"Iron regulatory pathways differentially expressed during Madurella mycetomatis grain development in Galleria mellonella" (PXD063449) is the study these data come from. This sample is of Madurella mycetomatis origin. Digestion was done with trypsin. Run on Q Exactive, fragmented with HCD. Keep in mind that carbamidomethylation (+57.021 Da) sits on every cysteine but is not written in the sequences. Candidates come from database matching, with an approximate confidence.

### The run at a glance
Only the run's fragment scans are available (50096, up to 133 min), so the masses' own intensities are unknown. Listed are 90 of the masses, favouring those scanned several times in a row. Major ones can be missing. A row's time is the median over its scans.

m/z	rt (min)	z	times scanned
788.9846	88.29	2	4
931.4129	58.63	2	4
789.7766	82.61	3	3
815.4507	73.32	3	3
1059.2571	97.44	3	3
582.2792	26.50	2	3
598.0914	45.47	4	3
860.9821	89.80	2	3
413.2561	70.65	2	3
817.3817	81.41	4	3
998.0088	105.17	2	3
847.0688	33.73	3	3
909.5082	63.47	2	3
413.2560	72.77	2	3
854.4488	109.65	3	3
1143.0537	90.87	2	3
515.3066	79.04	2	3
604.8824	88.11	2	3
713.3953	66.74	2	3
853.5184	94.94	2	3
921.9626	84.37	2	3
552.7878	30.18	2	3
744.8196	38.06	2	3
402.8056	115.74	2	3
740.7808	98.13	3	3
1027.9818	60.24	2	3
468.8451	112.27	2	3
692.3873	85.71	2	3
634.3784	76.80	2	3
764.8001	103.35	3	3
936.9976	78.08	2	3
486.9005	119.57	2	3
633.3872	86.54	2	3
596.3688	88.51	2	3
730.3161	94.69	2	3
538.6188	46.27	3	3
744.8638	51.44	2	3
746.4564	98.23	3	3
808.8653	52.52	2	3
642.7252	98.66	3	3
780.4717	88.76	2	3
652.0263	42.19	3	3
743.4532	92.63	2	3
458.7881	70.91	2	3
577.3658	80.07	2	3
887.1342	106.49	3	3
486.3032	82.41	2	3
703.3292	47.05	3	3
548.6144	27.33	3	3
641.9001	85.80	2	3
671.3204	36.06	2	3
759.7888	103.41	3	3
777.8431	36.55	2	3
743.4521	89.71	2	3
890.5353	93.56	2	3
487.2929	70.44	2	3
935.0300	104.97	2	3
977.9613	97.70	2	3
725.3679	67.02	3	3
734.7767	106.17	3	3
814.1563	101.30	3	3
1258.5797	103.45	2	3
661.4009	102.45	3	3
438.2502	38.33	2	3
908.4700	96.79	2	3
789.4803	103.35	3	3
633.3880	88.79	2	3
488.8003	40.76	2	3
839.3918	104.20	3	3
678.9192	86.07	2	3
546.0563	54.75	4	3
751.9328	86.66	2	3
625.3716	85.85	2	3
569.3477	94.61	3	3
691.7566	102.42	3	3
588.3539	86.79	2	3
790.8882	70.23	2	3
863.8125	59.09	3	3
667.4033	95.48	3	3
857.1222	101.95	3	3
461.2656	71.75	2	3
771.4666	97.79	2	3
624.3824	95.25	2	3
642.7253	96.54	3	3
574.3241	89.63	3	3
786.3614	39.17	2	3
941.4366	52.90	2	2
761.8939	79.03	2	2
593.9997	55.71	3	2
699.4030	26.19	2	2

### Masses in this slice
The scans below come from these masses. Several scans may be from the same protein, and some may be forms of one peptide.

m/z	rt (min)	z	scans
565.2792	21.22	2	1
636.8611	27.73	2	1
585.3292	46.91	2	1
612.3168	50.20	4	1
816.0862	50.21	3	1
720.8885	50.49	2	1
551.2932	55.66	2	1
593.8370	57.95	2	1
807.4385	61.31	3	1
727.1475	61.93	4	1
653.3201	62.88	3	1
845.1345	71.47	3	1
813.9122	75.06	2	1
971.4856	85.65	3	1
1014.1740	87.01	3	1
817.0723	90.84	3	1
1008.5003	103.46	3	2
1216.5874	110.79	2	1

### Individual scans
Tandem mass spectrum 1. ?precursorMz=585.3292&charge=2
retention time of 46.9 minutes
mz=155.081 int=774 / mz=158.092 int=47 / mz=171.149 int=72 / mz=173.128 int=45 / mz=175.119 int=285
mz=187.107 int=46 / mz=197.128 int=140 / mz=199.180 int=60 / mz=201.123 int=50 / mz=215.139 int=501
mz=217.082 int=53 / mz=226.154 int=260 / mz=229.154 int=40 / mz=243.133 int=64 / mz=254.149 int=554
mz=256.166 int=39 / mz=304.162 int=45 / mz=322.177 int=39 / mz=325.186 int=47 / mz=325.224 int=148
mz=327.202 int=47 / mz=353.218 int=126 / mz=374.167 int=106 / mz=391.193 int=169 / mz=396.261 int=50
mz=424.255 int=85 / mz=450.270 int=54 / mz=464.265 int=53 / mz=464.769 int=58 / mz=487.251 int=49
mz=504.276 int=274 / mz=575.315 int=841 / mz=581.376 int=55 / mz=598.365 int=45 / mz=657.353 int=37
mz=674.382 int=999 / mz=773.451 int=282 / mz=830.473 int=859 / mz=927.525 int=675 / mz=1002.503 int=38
Fragment assignments: 155.081 is int(PG), 158.092 is y1-NH3, 173.128 is int(LS-CO), 175.119 is y1, 201.123 is int(LS), 215.139 is a2, 217.082 is int(SE), 243.133 is b2, 254.149 is int(PGV), 256.166 is int(GVV), 304.162 is y2, 322.177 is b3-H2O, 327.202 is int(GVVA), 353.218 is int(PGVV), 374.167 is y3-NH3, 391.193 is y3, 424.255 is int(PGVVA), 464.265 is y9^2+, 464.769 is y9^2+ iso1, 487.251 is y4-NH3, 504.276 is y4, 575.315 is y5, 657.353 is y6-NH3, 674.382 is y6, 773.451 is y7, 830.473 is y8, 927.525 is y9
Interpretation: ELPGVVALSER
How sure: very high, 99%
Protein: Phosphoglycerate kinase (MMYC01_206016, A0A175W3X8)

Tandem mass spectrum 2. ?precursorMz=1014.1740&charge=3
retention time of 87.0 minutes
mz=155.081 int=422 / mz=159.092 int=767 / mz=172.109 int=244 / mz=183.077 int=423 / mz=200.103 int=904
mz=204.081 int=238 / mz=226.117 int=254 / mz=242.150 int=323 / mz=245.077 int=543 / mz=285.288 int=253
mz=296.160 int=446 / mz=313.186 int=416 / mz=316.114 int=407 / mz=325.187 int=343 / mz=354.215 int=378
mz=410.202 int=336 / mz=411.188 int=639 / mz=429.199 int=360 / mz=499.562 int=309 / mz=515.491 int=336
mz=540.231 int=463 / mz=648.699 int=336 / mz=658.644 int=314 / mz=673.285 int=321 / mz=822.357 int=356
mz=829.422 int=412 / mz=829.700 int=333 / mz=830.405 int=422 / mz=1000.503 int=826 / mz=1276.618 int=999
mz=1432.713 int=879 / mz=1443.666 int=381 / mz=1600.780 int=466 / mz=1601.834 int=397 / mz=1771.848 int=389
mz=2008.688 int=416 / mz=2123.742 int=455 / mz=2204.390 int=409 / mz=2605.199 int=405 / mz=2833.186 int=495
Fragment assignments: 155.081 is int(GP), 159.092 is imm(W), 172.109 is a2, 183.077 is b2-NH3, 200.103 is b2, 226.117 is int(GPA), 245.077 is int(DE), 296.160 is b3-NH3, 313.186 is b3, 316.114 is int(DEA), 325.187 is int(PAGV), 410.202 is b4-H2O, 411.188 is b4-NH3, 429.199 is int(AIDE), 540.231 is b5-NH3, 829.422 is y16^2+, 1000.503 is y9, 1276.618 is y11, 1432.713 is y13, 1600.780 is y15, 1771.848 is y17
Interpretation: QAIDEAQTILWNGPAGVFEFDKFASGTK
How sure: high, 90%
Protein: Phosphoglycerate kinase (MMYC01_206016, A0A175W3X8)

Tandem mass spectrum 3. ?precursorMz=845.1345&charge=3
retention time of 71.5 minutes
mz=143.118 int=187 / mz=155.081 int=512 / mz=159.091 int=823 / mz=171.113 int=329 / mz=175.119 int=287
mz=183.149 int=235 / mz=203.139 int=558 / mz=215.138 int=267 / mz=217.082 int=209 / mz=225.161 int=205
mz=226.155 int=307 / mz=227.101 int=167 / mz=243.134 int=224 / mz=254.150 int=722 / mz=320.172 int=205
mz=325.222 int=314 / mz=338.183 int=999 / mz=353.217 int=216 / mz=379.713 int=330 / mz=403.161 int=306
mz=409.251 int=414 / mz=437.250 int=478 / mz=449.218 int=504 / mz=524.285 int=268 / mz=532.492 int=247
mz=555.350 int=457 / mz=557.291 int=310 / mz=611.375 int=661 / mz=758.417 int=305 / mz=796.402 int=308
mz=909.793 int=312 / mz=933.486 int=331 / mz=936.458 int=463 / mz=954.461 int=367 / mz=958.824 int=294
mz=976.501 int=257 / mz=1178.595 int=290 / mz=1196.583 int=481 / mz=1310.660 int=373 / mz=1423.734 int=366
Fragment assignments: 203.139 is y2, 254.150 is int(PGV), 320.172 is b3-H2O, 338.183 is b3, 353.217 is int(PGVV), 437.250 is b4, 524.285 is b5, 555.350 is y6, 796.402 is b9, 933.486 is b19^2+, 936.458 is b11-H2O, 954.461 is b11, 1178.595 is b13-H2O, 1196.583 is b13
Interpretation: LSHVSTGGGASLELLEGKELPGVVAL
How sure: high, 90%
Protein: Phosphoglycerate kinase (MMYC01_206016, A0A175W3X8)

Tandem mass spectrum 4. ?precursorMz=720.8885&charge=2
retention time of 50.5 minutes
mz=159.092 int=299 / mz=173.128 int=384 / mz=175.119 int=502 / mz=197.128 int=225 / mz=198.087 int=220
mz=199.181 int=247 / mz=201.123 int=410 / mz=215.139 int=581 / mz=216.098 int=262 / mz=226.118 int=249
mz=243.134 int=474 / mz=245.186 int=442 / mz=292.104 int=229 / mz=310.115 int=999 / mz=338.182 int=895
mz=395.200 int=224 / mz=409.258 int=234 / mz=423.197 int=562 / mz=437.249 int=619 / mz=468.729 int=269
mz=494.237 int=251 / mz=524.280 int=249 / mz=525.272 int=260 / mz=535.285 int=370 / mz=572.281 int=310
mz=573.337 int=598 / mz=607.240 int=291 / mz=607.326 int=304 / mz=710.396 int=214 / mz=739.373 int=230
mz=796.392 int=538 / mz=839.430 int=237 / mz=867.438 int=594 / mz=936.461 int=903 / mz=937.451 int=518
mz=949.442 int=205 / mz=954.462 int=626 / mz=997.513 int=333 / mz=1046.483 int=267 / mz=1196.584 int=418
Compared with scan 3, the neutral mass is about 1092.62 Da lighter. Shared peaks include that scan's b3, b4, b5, b9, b11 and b13.
Fragment assignments: 173.128 is a2, 198.087 is int(TGG-H2O), 201.123 is b2, 215.139 is int(LE-CO), 216.098 is int(TGG), 243.134 is int(LE), 245.186 is y2, 338.182 is b3, 409.258 is a4, 437.249 is b4, 468.729 is b11-H2O^2+, 524.280 is b5, 525.272 is b12-H2O^2+, 607.326 is b6-H2O, 739.373 is b8, 796.392 is b9, 867.438 is b10, 936.461 is b11-H2O, 954.462 is b11, 1196.584 is b13
Interpretation: LSHVSTGGGASLELL
How sure: very high, 99%
Protein: Phosphoglycerate kinase (MMYC01_206016, A0A175W3X8)

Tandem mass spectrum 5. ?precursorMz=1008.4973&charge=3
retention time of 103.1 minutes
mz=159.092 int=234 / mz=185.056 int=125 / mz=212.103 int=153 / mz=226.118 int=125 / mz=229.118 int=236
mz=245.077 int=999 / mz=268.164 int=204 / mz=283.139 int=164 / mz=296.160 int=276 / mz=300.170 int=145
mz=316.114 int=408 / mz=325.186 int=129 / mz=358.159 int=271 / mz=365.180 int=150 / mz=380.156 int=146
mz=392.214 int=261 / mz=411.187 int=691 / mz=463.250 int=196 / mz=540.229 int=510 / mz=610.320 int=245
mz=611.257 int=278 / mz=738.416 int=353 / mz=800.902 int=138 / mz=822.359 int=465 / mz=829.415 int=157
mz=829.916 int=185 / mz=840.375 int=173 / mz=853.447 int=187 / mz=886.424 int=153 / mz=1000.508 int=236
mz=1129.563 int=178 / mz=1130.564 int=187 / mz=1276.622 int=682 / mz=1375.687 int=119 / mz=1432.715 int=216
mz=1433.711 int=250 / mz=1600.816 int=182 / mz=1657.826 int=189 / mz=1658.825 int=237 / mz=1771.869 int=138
Against scan 2, this peptide measures about 17.03 Da lighter. Recurring here: scan 2's y9, y11, y13, y16^2+ and y17. Shifted by that mass: that scan's b3 to 296.160.
Fragment assignments: 159.092 is imm(W), 226.118 is int(GPA), 229.118 is int(ID), 245.077 is int(DE), 268.164 is a3, 283.139 is int(GPAG), 296.160 is b3, 300.170 is int(LW), 316.114 is int(DEA), 325.186 is int(PAGV), 358.159 is int(IDE), 392.214 is y4, 411.187 is b4, 463.250 is y5, 540.229 is b5, 610.320 is y6, 738.416 is y7, 800.902 is y15^2+, 822.359 is b8-H2O, 829.415 is y16^2+, 829.916 is y16^2+ iso1, 840.375 is b8, 853.447 is y8, 886.424 is y17^2+, 1000.508 is y9, 1129.563 is y10, 1130.564 is y10 iso1, 1276.622 is y11, 1375.687 is y12, 1432.715 is y13, 1433.711 is y13 iso1, 1600.816 is y15, 1657.826 is y16, 1658.825 is y16 iso1, 1771.869 is y17
Interpretation: [Gln->pyro-Glu]-QAIDEAQTILWNGPAGVFEFDKFASGTK
How sure: very high, 99%
Protein: Phosphoglycerate kinase (MMYC01_206016, A0A175W3X8)

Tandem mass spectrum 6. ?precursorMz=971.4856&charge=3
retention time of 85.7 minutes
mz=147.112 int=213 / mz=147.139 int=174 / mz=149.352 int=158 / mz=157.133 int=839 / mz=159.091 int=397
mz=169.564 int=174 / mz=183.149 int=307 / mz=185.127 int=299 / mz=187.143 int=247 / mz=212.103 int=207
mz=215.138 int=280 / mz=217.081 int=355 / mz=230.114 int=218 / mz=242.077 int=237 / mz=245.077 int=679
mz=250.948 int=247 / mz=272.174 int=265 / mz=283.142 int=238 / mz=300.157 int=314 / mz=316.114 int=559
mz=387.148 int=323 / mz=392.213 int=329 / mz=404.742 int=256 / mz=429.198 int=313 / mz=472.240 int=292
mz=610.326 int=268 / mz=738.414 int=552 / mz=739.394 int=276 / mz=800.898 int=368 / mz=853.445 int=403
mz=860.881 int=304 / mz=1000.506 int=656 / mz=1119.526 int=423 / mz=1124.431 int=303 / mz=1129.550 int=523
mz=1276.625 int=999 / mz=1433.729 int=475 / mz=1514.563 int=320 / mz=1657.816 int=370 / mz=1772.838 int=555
Compared with scan 2, the neutral mass is about 128.07 Da lighter. Shared peaks include that scan's y9 and y11. Shifted by that mass: scan 2's b3 to 185.127 (b2 here).
Fragment assignments: 147.112 is y1, 157.133 is a2, 159.091 is imm(W), 185.127 is b2, 187.143 is int(TI-CO), 212.103 is int(QT-H2O), 215.138 is int(TI), 217.081 is int(DE-CO), 230.114 is int(QT), 245.077 is int(DE), 283.142 is int(GPAG), 300.157 is b3, 316.114 is int(DEA), 392.213 is y4, 429.198 is b4, 610.326 is y6, 738.414 is y7, 800.898 is y15^2+, 853.445 is y8, 1000.506 is y9, 1129.550 is y10, 1276.625 is y11, 1657.816 is y16
Interpretation: AIDEAQTILWNGPAGVFEFDKFASGTK
How sure: very high, 99%
Protein: Phosphoglycerate kinase (MMYC01_206016, A0A175W3X8)

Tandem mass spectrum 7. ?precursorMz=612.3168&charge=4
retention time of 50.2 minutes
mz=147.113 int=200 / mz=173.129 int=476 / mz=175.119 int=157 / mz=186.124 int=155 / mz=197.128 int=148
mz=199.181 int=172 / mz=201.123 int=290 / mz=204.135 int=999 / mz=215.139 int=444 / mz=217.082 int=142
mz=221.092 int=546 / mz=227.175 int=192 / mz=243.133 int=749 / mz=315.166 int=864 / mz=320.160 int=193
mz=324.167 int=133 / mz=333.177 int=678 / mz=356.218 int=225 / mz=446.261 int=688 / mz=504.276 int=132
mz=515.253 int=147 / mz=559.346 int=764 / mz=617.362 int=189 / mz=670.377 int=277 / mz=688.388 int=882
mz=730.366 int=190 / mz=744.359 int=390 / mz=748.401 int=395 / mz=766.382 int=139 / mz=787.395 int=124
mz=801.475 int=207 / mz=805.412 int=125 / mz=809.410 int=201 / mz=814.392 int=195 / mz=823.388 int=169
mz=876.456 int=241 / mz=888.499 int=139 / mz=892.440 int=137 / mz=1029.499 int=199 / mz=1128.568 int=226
Fragment assignments: 147.113 is y1, 173.129 is int(LS-CO), 186.124 is y2-H2O, 199.181 is int(LL-CO), 201.123 is int(LS), 204.135 is y2, 215.139 is int(LE-CO), 221.092 is b2, 227.175 is int(LL), 243.133 is int(LE), 315.166 is y3-H2O, 320.160 is b3, 324.167 is int(SHV), 333.177 is y3, 356.218 is int(LEL), 446.261 is y4, 515.253 is b9^2+, 559.346 is y5, 670.377 is y6-H2O, 688.388 is y6, 744.359 is b15^2+, 787.395 is b7-H2O, 801.475 is y7, 805.412 is b7, 814.392 is b17-H2O^2+, 823.388 is b17^2+, 888.499 is y8, 892.440 is b8, 1029.499 is b9, 1128.568 is b10
Interpretation: YGVEDKLSHVSTGGGASLELLEGK
How sure: very high, 99%
Protein: Phosphoglycerate kinase (MMYC01_206016, A0A175W3X8)

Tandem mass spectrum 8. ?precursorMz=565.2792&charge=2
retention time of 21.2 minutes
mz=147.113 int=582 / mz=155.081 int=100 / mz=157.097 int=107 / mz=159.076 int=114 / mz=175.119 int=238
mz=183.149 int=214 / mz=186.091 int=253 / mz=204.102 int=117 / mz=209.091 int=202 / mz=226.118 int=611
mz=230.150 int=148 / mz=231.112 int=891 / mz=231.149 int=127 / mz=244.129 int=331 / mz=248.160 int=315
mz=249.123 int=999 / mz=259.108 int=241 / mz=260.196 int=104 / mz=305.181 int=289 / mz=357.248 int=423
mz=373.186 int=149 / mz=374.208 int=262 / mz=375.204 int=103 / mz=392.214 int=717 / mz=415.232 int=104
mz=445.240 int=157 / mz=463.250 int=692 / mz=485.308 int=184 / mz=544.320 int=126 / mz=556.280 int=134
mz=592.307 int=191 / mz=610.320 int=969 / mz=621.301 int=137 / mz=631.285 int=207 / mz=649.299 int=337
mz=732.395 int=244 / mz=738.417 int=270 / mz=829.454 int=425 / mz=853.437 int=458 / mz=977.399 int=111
Compared with scan 6, this peptide measures about 1782.89 Da lighter. Shared peaks include scan 6's y1, y4, y6, y7 and y8.
Fragment assignments: 147.113 is y1, 159.076 is int(AS), 230.150 is y2-H2O, 244.129 is int(DK), 248.160 is y2, 249.123 is a2, 259.108 is b2-H2O, 305.181 is y3, 374.208 is y4-H2O, 392.214 is y4, 445.240 is y5-H2O, 463.250 is y5, 556.280 is prec-H2O^2+, 592.307 is y6-H2O, 610.320 is y6, 649.299 is b5-H2O, 738.417 is y7, 853.437 is y8
Interpretation: EFDKFASGTK
How sure: very high, 99%
Protein: Phosphoglycerate kinase (MMYC01_206016, A0A175W3X8)

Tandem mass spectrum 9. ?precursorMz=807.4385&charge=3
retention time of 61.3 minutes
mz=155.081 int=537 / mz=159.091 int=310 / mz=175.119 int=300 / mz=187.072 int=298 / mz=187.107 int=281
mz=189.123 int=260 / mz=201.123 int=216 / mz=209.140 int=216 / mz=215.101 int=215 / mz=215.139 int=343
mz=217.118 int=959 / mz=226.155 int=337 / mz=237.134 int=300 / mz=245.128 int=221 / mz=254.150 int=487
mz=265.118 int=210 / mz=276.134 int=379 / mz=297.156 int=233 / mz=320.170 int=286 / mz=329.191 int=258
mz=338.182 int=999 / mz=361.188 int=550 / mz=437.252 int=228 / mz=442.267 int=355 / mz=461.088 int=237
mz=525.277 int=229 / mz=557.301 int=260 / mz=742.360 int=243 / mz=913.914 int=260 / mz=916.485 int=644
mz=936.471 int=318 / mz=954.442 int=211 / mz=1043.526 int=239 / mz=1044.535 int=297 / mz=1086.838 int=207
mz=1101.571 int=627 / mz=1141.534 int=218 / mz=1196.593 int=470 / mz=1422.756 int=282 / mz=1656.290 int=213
Relative to scan 3, the neutral mass is about 113.09 Da lighter. Recurring here: scan 3's b3, b4 and b13. Shifted by that mass: scan 3's y6 to 442.267 (y5 here).
Fragment assignments: 189.123 is y2, 201.123 is b2, 254.150 is int(PGV), 320.170 is b3-H2O, 338.182 is b3, 361.188 is b8-H2O^2+, 437.252 is b4, 442.267 is y5, 525.277 is b12-H2O^2+, 1196.593 is b13, 1422.756 is b15
Interpretation: LSHVSTGGGASLELLEGKELPGVVA
How sure: high, 90%
Protein: Phosphoglycerate kinase (MMYC01_206016, A0A175W3X8)

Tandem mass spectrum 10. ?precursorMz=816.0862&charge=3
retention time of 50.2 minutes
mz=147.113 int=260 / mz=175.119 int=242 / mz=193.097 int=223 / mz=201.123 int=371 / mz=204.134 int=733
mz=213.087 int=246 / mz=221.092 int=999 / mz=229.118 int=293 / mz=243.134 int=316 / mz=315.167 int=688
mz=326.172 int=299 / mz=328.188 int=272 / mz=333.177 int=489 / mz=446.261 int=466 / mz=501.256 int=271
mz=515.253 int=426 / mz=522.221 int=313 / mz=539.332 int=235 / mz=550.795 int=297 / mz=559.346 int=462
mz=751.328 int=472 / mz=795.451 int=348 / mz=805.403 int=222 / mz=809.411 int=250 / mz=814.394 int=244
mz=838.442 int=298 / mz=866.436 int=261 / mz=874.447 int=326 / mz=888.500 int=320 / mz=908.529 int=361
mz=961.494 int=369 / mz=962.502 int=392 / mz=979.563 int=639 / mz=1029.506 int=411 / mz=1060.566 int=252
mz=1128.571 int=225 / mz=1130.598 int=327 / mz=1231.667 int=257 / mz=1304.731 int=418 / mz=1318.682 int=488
Same neutral mass as scan 7, at another charge and at about the same time. Recurring here: scan 7's b9^2+, b10, y1, y2, y3, y4, y5 and y8.
Fragment assignments: 147.113 is y1, 193.097 is a2, 201.123 is int(LS), 204.134 is y2, 221.092 is b2, 229.118 is int(VE), 243.134 is int(LE), 315.167 is y3-H2O, 333.177 is y3, 446.261 is y4, 515.253 is b9^2+, 559.346 is y5, 805.403 is b7, 814.394 is b17-H2O^2+, 888.500 is y8, 1029.506 is b9, 1128.571 is b10, 1130.598 is y12, 1231.667 is y13, 1318.682 is y14
Interpretation: YGVEDKLSHVSTGGGASLELLEGK
How sure: very high, 99%
Protein: Phosphoglycerate kinase (MMYC01_206016, A0A175W3X8)

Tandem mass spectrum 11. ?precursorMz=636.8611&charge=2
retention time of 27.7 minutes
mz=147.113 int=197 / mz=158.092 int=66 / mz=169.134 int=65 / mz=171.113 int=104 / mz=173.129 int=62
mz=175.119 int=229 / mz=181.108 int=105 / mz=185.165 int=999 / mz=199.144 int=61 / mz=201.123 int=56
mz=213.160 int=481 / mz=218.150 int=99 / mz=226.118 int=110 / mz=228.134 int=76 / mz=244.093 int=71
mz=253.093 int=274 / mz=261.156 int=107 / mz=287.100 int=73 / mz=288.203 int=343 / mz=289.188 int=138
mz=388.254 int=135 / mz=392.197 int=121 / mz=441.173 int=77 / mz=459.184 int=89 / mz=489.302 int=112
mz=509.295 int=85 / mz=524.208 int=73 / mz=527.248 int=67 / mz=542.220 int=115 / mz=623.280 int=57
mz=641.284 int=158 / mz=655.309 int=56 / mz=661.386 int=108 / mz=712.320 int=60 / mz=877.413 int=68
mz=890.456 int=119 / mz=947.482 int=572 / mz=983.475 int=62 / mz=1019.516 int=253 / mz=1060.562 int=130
Fragment assignments: 147.113 is y1, 171.113 is int(IG), 185.165 is a2, 201.123 is y2-NH3, 213.160 is b2, 218.150 is y2, 228.134 is int(IGG), 287.100 is int(GGGD), 289.188 is y3, 388.254 is y4, 489.302 is y5, 661.386 is y7, 890.456 is y10, 947.482 is y11, 1060.562 is y12
Interpretation: VIIGGGDTATVAAK
How sure: very high, 99%
Protein: Phosphoglycerate kinase (MMYC01_206016, A0A175W3X8)

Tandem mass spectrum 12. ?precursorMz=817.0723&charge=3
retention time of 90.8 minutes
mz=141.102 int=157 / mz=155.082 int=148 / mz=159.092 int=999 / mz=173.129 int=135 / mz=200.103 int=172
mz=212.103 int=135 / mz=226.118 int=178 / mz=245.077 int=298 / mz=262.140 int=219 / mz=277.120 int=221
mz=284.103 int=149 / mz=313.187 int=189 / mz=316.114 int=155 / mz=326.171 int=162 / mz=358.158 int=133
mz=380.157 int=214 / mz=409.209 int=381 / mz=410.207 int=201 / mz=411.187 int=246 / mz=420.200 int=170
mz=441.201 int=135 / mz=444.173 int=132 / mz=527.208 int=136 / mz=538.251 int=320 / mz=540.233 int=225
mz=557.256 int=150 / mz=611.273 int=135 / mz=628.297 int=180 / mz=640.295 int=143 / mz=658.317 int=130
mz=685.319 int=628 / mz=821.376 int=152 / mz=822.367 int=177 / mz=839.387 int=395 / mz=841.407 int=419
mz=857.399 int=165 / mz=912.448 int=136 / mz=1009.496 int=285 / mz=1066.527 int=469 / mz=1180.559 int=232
Compared with scan 2, the neutral mass is about 591.31 Da lighter. Shared peaks include scan 2's b2 and b3. Shifted by that mass: that scan's y9 to 409.209 (y3 here), y11 to 685.319 (y5 here), y13 to 841.407 (y7 here), y15 to 1009.496 (y9 here), y17 to 1180.559 (y11 here).
Fragment assignments: 155.082 is int(GP), 159.092 is imm(W), 200.103 is b2, 226.118 is int(GPA), 245.077 is int(DE), 262.140 is y2, 277.120 is int(FE), 313.187 is b3, 316.114 is int(DEA), 358.158 is int(IDE), 409.209 is y3, 410.207 is b4-H2O, 411.187 is b4-NH3, 444.173 is int(DEAQ), 538.251 is y4, 540.233 is b5-NH3, 557.256 is b5, 611.273 is b6-NH3, 628.297 is b6, 685.319 is y5, 839.387 is b8-H2O, 841.407 is y7, 857.399 is b8, 912.448 is y8, 1009.496 is y9, 1066.527 is y10, 1180.559 is y11
Interpretation: QAIDEAQTILWNGPAGVFEFDK
How sure: very high, 99%
Protein: Phosphoglycerate kinase (MMYC01_206016, A0A175W3X8)

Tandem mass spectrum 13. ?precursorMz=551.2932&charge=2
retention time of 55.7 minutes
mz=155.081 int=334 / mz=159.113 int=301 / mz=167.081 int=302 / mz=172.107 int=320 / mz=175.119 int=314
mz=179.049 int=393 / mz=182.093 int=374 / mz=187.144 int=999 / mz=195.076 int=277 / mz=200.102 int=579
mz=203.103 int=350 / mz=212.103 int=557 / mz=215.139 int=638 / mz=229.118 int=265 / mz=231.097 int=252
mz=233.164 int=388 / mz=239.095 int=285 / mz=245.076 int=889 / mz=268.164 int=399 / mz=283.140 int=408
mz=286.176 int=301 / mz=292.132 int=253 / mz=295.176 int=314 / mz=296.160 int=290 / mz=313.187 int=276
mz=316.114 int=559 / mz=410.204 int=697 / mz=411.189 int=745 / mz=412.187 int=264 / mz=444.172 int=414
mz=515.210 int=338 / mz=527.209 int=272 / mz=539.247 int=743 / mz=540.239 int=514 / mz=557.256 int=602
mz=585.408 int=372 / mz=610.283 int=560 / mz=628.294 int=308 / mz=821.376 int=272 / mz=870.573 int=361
Relative to scan 12, the neutral mass is about 1347.62 Da lighter. Shared peaks include that scan's b2, b3, b5 and b6.
Fragment assignments: 172.107 is a2, 182.093 is b2-H2O, 200.102 is b2, 295.176 is b3-H2O, 296.160 is b3-NH3, 313.187 is b3, 316.114 is int(DEA), 410.204 is b4-H2O, 411.189 is b4-NH3, 444.172 is int(DEAQ), 539.247 is b5-H2O, 540.239 is b5-NH3, 557.256 is b5, 610.283 is b6-H2O, 628.294 is b6
Interpretation: QAIDEAQTIL
How sure: moderate, 75%
Protein: Phosphoglycerate kinase (MMYC01_206016, A0A175W3X8), if the peptide is right

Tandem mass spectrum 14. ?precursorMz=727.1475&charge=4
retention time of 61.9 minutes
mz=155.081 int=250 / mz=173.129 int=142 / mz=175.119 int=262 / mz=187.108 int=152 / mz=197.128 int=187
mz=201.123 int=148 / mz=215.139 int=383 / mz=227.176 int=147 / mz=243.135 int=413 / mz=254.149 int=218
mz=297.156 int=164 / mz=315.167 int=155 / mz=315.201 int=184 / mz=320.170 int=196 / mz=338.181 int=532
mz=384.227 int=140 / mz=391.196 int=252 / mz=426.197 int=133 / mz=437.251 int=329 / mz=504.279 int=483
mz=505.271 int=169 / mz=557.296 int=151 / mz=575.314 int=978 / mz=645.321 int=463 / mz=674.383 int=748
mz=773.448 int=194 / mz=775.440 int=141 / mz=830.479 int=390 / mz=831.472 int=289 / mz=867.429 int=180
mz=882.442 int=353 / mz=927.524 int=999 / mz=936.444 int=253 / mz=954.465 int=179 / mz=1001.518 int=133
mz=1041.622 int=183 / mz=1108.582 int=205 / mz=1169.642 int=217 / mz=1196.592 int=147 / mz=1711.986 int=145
Relative to scan 3, this peptide measures about 372.18 Da heavier. The peaks in common include that scan's b3, b4, b11 and b13. Shifted by that mass: that scan's y2 to 575.314 (y5 here), y6 to 927.524 (y9 here).
Fragment assignments: 155.081 is int(PG), 173.129 is a2, 175.119 is y1, 187.108 is int(VS), 201.123 is b2, 215.139 is int(LE-CO), 227.176 is int(LL), 243.135 is int(LE), 254.149 is int(PGV), 297.156 is int(EGK-H2O), 315.167 is int(EGK), 320.170 is b3-H2O, 338.181 is b3, 391.196 is y3, 437.251 is b4, 504.279 is y4, 575.314 is y5, 674.383 is y6, 773.448 is y7, 830.479 is y8, 867.429 is b10, 927.524 is y9, 936.444 is b11-H2O, 954.465 is b11, 1169.642 is y11, 1196.592 is b13
Interpretation: LSHVSTGGGASLELLEGKELPGVVALSER
How sure: very high, 99%
Protein: Phosphoglycerate kinase (MMYC01_206016, A0A175W3X8)

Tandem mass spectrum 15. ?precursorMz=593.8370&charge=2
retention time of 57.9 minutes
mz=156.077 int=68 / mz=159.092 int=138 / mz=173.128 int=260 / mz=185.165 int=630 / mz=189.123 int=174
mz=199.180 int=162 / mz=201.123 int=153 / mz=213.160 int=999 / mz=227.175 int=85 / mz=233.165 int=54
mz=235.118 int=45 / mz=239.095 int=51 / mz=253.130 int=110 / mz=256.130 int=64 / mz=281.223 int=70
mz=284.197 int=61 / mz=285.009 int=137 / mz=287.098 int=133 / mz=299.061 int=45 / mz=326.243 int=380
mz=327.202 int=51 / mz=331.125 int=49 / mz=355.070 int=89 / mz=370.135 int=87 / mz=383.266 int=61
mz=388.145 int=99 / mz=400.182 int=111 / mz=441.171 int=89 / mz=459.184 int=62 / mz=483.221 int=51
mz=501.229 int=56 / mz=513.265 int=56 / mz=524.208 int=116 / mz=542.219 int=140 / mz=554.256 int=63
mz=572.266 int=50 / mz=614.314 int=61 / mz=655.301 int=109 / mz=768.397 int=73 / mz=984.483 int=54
Fragment assignments: 173.128 is int(TV-CO), 185.165 is a2, 189.123 is y2, 199.180 is int(II-CO), 201.123 is int(TV), 213.160 is b2, 227.175 is int(II), 284.197 is int(IIG), 287.098 is int(GGGD), 326.243 is b3, 331.125 is int(GGDT), 383.266 is int(VIIG)
Interpretation: IVIIGGGDTATVA
How sure: low, 40%
Protein: Phosphoglycerate kinase (MMYC01_206016, A0A175W3X8), if the peptide is right

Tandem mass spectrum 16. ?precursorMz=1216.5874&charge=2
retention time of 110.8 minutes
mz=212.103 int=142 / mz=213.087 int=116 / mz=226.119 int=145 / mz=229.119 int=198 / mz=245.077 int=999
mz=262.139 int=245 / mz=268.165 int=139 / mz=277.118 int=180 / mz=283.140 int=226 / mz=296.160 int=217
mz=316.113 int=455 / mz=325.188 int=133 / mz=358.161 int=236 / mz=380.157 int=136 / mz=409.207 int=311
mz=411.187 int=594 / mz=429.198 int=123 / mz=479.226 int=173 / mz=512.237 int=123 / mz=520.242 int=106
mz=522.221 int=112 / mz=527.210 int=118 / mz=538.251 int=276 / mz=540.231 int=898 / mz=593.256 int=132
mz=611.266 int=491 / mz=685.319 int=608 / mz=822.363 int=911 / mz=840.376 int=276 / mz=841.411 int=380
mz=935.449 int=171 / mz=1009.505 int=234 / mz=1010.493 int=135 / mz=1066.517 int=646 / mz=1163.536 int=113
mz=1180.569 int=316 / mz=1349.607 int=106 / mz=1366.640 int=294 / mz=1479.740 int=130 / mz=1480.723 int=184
Against scan 12, this peptide measures about 17.03 Da lighter. Shared peaks include that scan's y2, y3, y4, y5, y7, y9, y10 and y11. Moved by the same mass: scan 12's b3 to 296.160, b5 to 540.231, b6 to 611.266, b8 to 840.376.
Fragment assignments: 226.119 is int(GPA), 229.119 is int(ID), 245.077 is int(DE), 262.139 is y2, 268.165 is a3, 277.118 is int(FE), 283.140 is int(GPAG), 296.160 is b3, 316.113 is int(DEA), 325.188 is int(PAGV), 358.161 is int(IDE), 409.207 is y3, 411.187 is b4, 429.198 is int(AIDE), 512.237 is a5, 520.242 is y4-H2O, 522.221 is b5-H2O, 538.251 is y4, 540.231 is b5, 593.256 is b6-H2O, 611.266 is b6, 685.319 is y5, 822.363 is b8-H2O, 840.376 is b8, 841.411 is y7, 935.449 is b9-H2O, 1009.505 is y9, 1066.517 is y10, 1163.536 is y11-NH3, 1180.569 is y11, 1349.607 is y12-NH3, 1479.740 is y13
Interpretation: [Gln->pyro-Glu]-QAIDEAQTILWNGPAGVFEFDK
How sure: very high, 99%
Protein: Phosphoglycerate kinase (MMYC01_206016, A0A175W3X8)

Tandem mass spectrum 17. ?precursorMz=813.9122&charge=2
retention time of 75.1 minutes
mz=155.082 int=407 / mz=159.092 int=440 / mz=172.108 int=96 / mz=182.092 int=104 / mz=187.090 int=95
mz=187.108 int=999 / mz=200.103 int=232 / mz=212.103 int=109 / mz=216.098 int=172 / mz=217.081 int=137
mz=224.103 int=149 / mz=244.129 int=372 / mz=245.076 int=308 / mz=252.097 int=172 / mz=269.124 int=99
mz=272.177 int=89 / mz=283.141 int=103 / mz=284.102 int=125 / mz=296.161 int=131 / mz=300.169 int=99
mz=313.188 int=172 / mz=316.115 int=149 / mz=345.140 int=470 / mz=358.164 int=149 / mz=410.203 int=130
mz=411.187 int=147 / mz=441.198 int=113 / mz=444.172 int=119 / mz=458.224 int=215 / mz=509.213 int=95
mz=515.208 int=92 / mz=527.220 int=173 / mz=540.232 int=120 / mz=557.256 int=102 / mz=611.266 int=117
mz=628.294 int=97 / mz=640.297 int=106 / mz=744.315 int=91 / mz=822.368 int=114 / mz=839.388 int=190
Compared with scan 12, this peptide measures about 822.39 Da lighter. Recurring here: scan 12's b2, b3, b5 and b6. Moved by the same mass: that scan's y9 to 187.108 (y2 here).
Fragment assignments: 155.082 is int(GP), 159.092 is imm(W), 172.108 is a2, 182.092 is b2-H2O, 187.108 is y2, 200.103 is b2, 217.081 is int(DE-CO), 244.129 is y3, 245.076 is int(DE), 269.124 is int(NGP), 272.177 is int(LW-CO), 296.161 is b3-NH3, 300.169 is int(LW), 313.188 is b3, 316.115 is int(DEA), 358.164 is int(IDE), 410.203 is b4-H2O, 411.187 is b4-NH3, 444.172 is int(DEAQ), 527.220 is y5-NH3, 540.232 is b5-NH3, 557.256 is b5, 611.266 is b6-NH3, 628.294 is b6, 839.388 is b8-H2O
Interpretation: QAIDEAQTILWNGPA
How sure: high, 90%
Protein: Phosphoglycerate kinase (MMYC01_206016, A0A175W3X8)

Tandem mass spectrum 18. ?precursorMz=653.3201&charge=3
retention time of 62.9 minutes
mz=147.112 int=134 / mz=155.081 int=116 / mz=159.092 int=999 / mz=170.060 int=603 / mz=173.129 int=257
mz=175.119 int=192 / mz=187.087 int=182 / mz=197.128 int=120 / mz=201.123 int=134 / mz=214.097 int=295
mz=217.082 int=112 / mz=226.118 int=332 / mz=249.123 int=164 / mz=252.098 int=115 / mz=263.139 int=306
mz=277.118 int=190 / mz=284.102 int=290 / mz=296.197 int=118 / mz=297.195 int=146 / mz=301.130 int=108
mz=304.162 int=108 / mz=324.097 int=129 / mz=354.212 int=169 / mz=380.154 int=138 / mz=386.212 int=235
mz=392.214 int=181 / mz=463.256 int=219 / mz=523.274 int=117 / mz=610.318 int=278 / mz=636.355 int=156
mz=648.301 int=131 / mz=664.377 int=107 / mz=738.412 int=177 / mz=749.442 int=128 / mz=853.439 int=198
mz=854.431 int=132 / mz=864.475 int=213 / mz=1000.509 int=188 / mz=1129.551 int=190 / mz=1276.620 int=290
Relative to scan 8, this peptide measures about 828.39 Da heavier. Recurring here: scan 8's y1, y4, y6, y7 and y8.
Fragment assignments: 147.112 is y1, 159.092 is imm(W), 226.118 is int(GPA), 284.102 is b2-NH3, 301.130 is b2, 392.214 is y4, 610.318 is y6, 738.412 is y7, 853.439 is y8, 1000.509 is y9, 1129.551 is y10, 1276.620 is y11
Interpretation: WNGPAGVFEFDKFASGTK
How sure: very high, 99%
Protein: Phosphoglycerate kinase (MMYC01_206016, A0A175W3X8)

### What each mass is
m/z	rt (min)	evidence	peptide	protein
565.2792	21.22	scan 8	EFDKFASGTK	Phosphoglycerate kinase (A0A175W3X8)
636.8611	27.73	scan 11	VIIGGGDTATVAAK	Phosphoglycerate kinase (A0A175W3X8)
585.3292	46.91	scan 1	ELPGVVALSER	Phosphoglycerate kinase (A0A175W3X8)
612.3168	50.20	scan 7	YGVEDKLSHVSTGGGASLELLEGK	Phosphoglycerate kinase (A0A175W3X8)
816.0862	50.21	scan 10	YGVEDKLSHVSTGGGASLELLEGK	Phosphoglycerate kinase (A0A175W3X8)
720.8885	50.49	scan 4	LSHVSTGGGASLELL	Phosphoglycerate kinase (A0A175W3X8)
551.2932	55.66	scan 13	QAIDEAQTIL (uncertain)	Phosphoglycerate kinase (A0A175W3X8), if the peptide is right
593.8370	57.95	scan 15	IVIIGGGDTATVA (only a guess)	Phosphoglycerate kinase (A0A175W3X8), if the peptide is right
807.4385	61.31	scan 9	LSHVSTGGGASLELLEGKELPGVVA	Phosphoglycerate kinase (A0A175W3X8)
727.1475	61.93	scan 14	LSHVSTGGGASLELLEGKELPGVVALSER	Phosphoglycerate kinase (A0A175W3X8)
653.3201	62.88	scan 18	WNGPAGVFEFDKFASGTK	Phosphoglycerate kinase (A0A175W3X8)
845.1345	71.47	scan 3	LSHVSTGGGASLELLEGKELPGVVAL	Phosphoglycerate kinase (A0A175W3X8)
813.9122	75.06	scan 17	QAIDEAQTILWNGPA	Phosphoglycerate kinase (A0A175W3X8)
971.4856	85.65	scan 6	AIDEAQTILWNGPAGVFEFDKFASGTK	Phosphoglycerate kinase (A0A175W3X8)
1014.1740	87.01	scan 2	QAIDEAQTILWNGPAGVFEFDKFASGTK	Phosphoglycerate kinase (A0A175W3X8)
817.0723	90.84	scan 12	QAIDEAQTILWNGPAGVFEFDK	Phosphoglycerate kinase (A0A175W3X8)
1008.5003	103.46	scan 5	[Gln->pyro-Glu]-QAIDEAQTILWNGPAGVFEFDKFASGTK	Phosphoglycerate kinase (A0A175W3X8)
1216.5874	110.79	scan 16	[Gln->pyro-Glu]-QAIDEAQTILWNGPAGVFEFDK	Phosphoglycerate kinase (A0A175W3X8)

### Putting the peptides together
- Scans 1, 2, 3, 4, 5, 6, 7, 8, 9, 10, 11, 12, 14, 16, 17 and 18: 13 peptides of Phosphoglycerate kinase (MMYC01_206016, A0A175W3X8). These scans cover residues 326-353 and 369-417 of its 418 residues. Scans 13 and 15 may belong here too.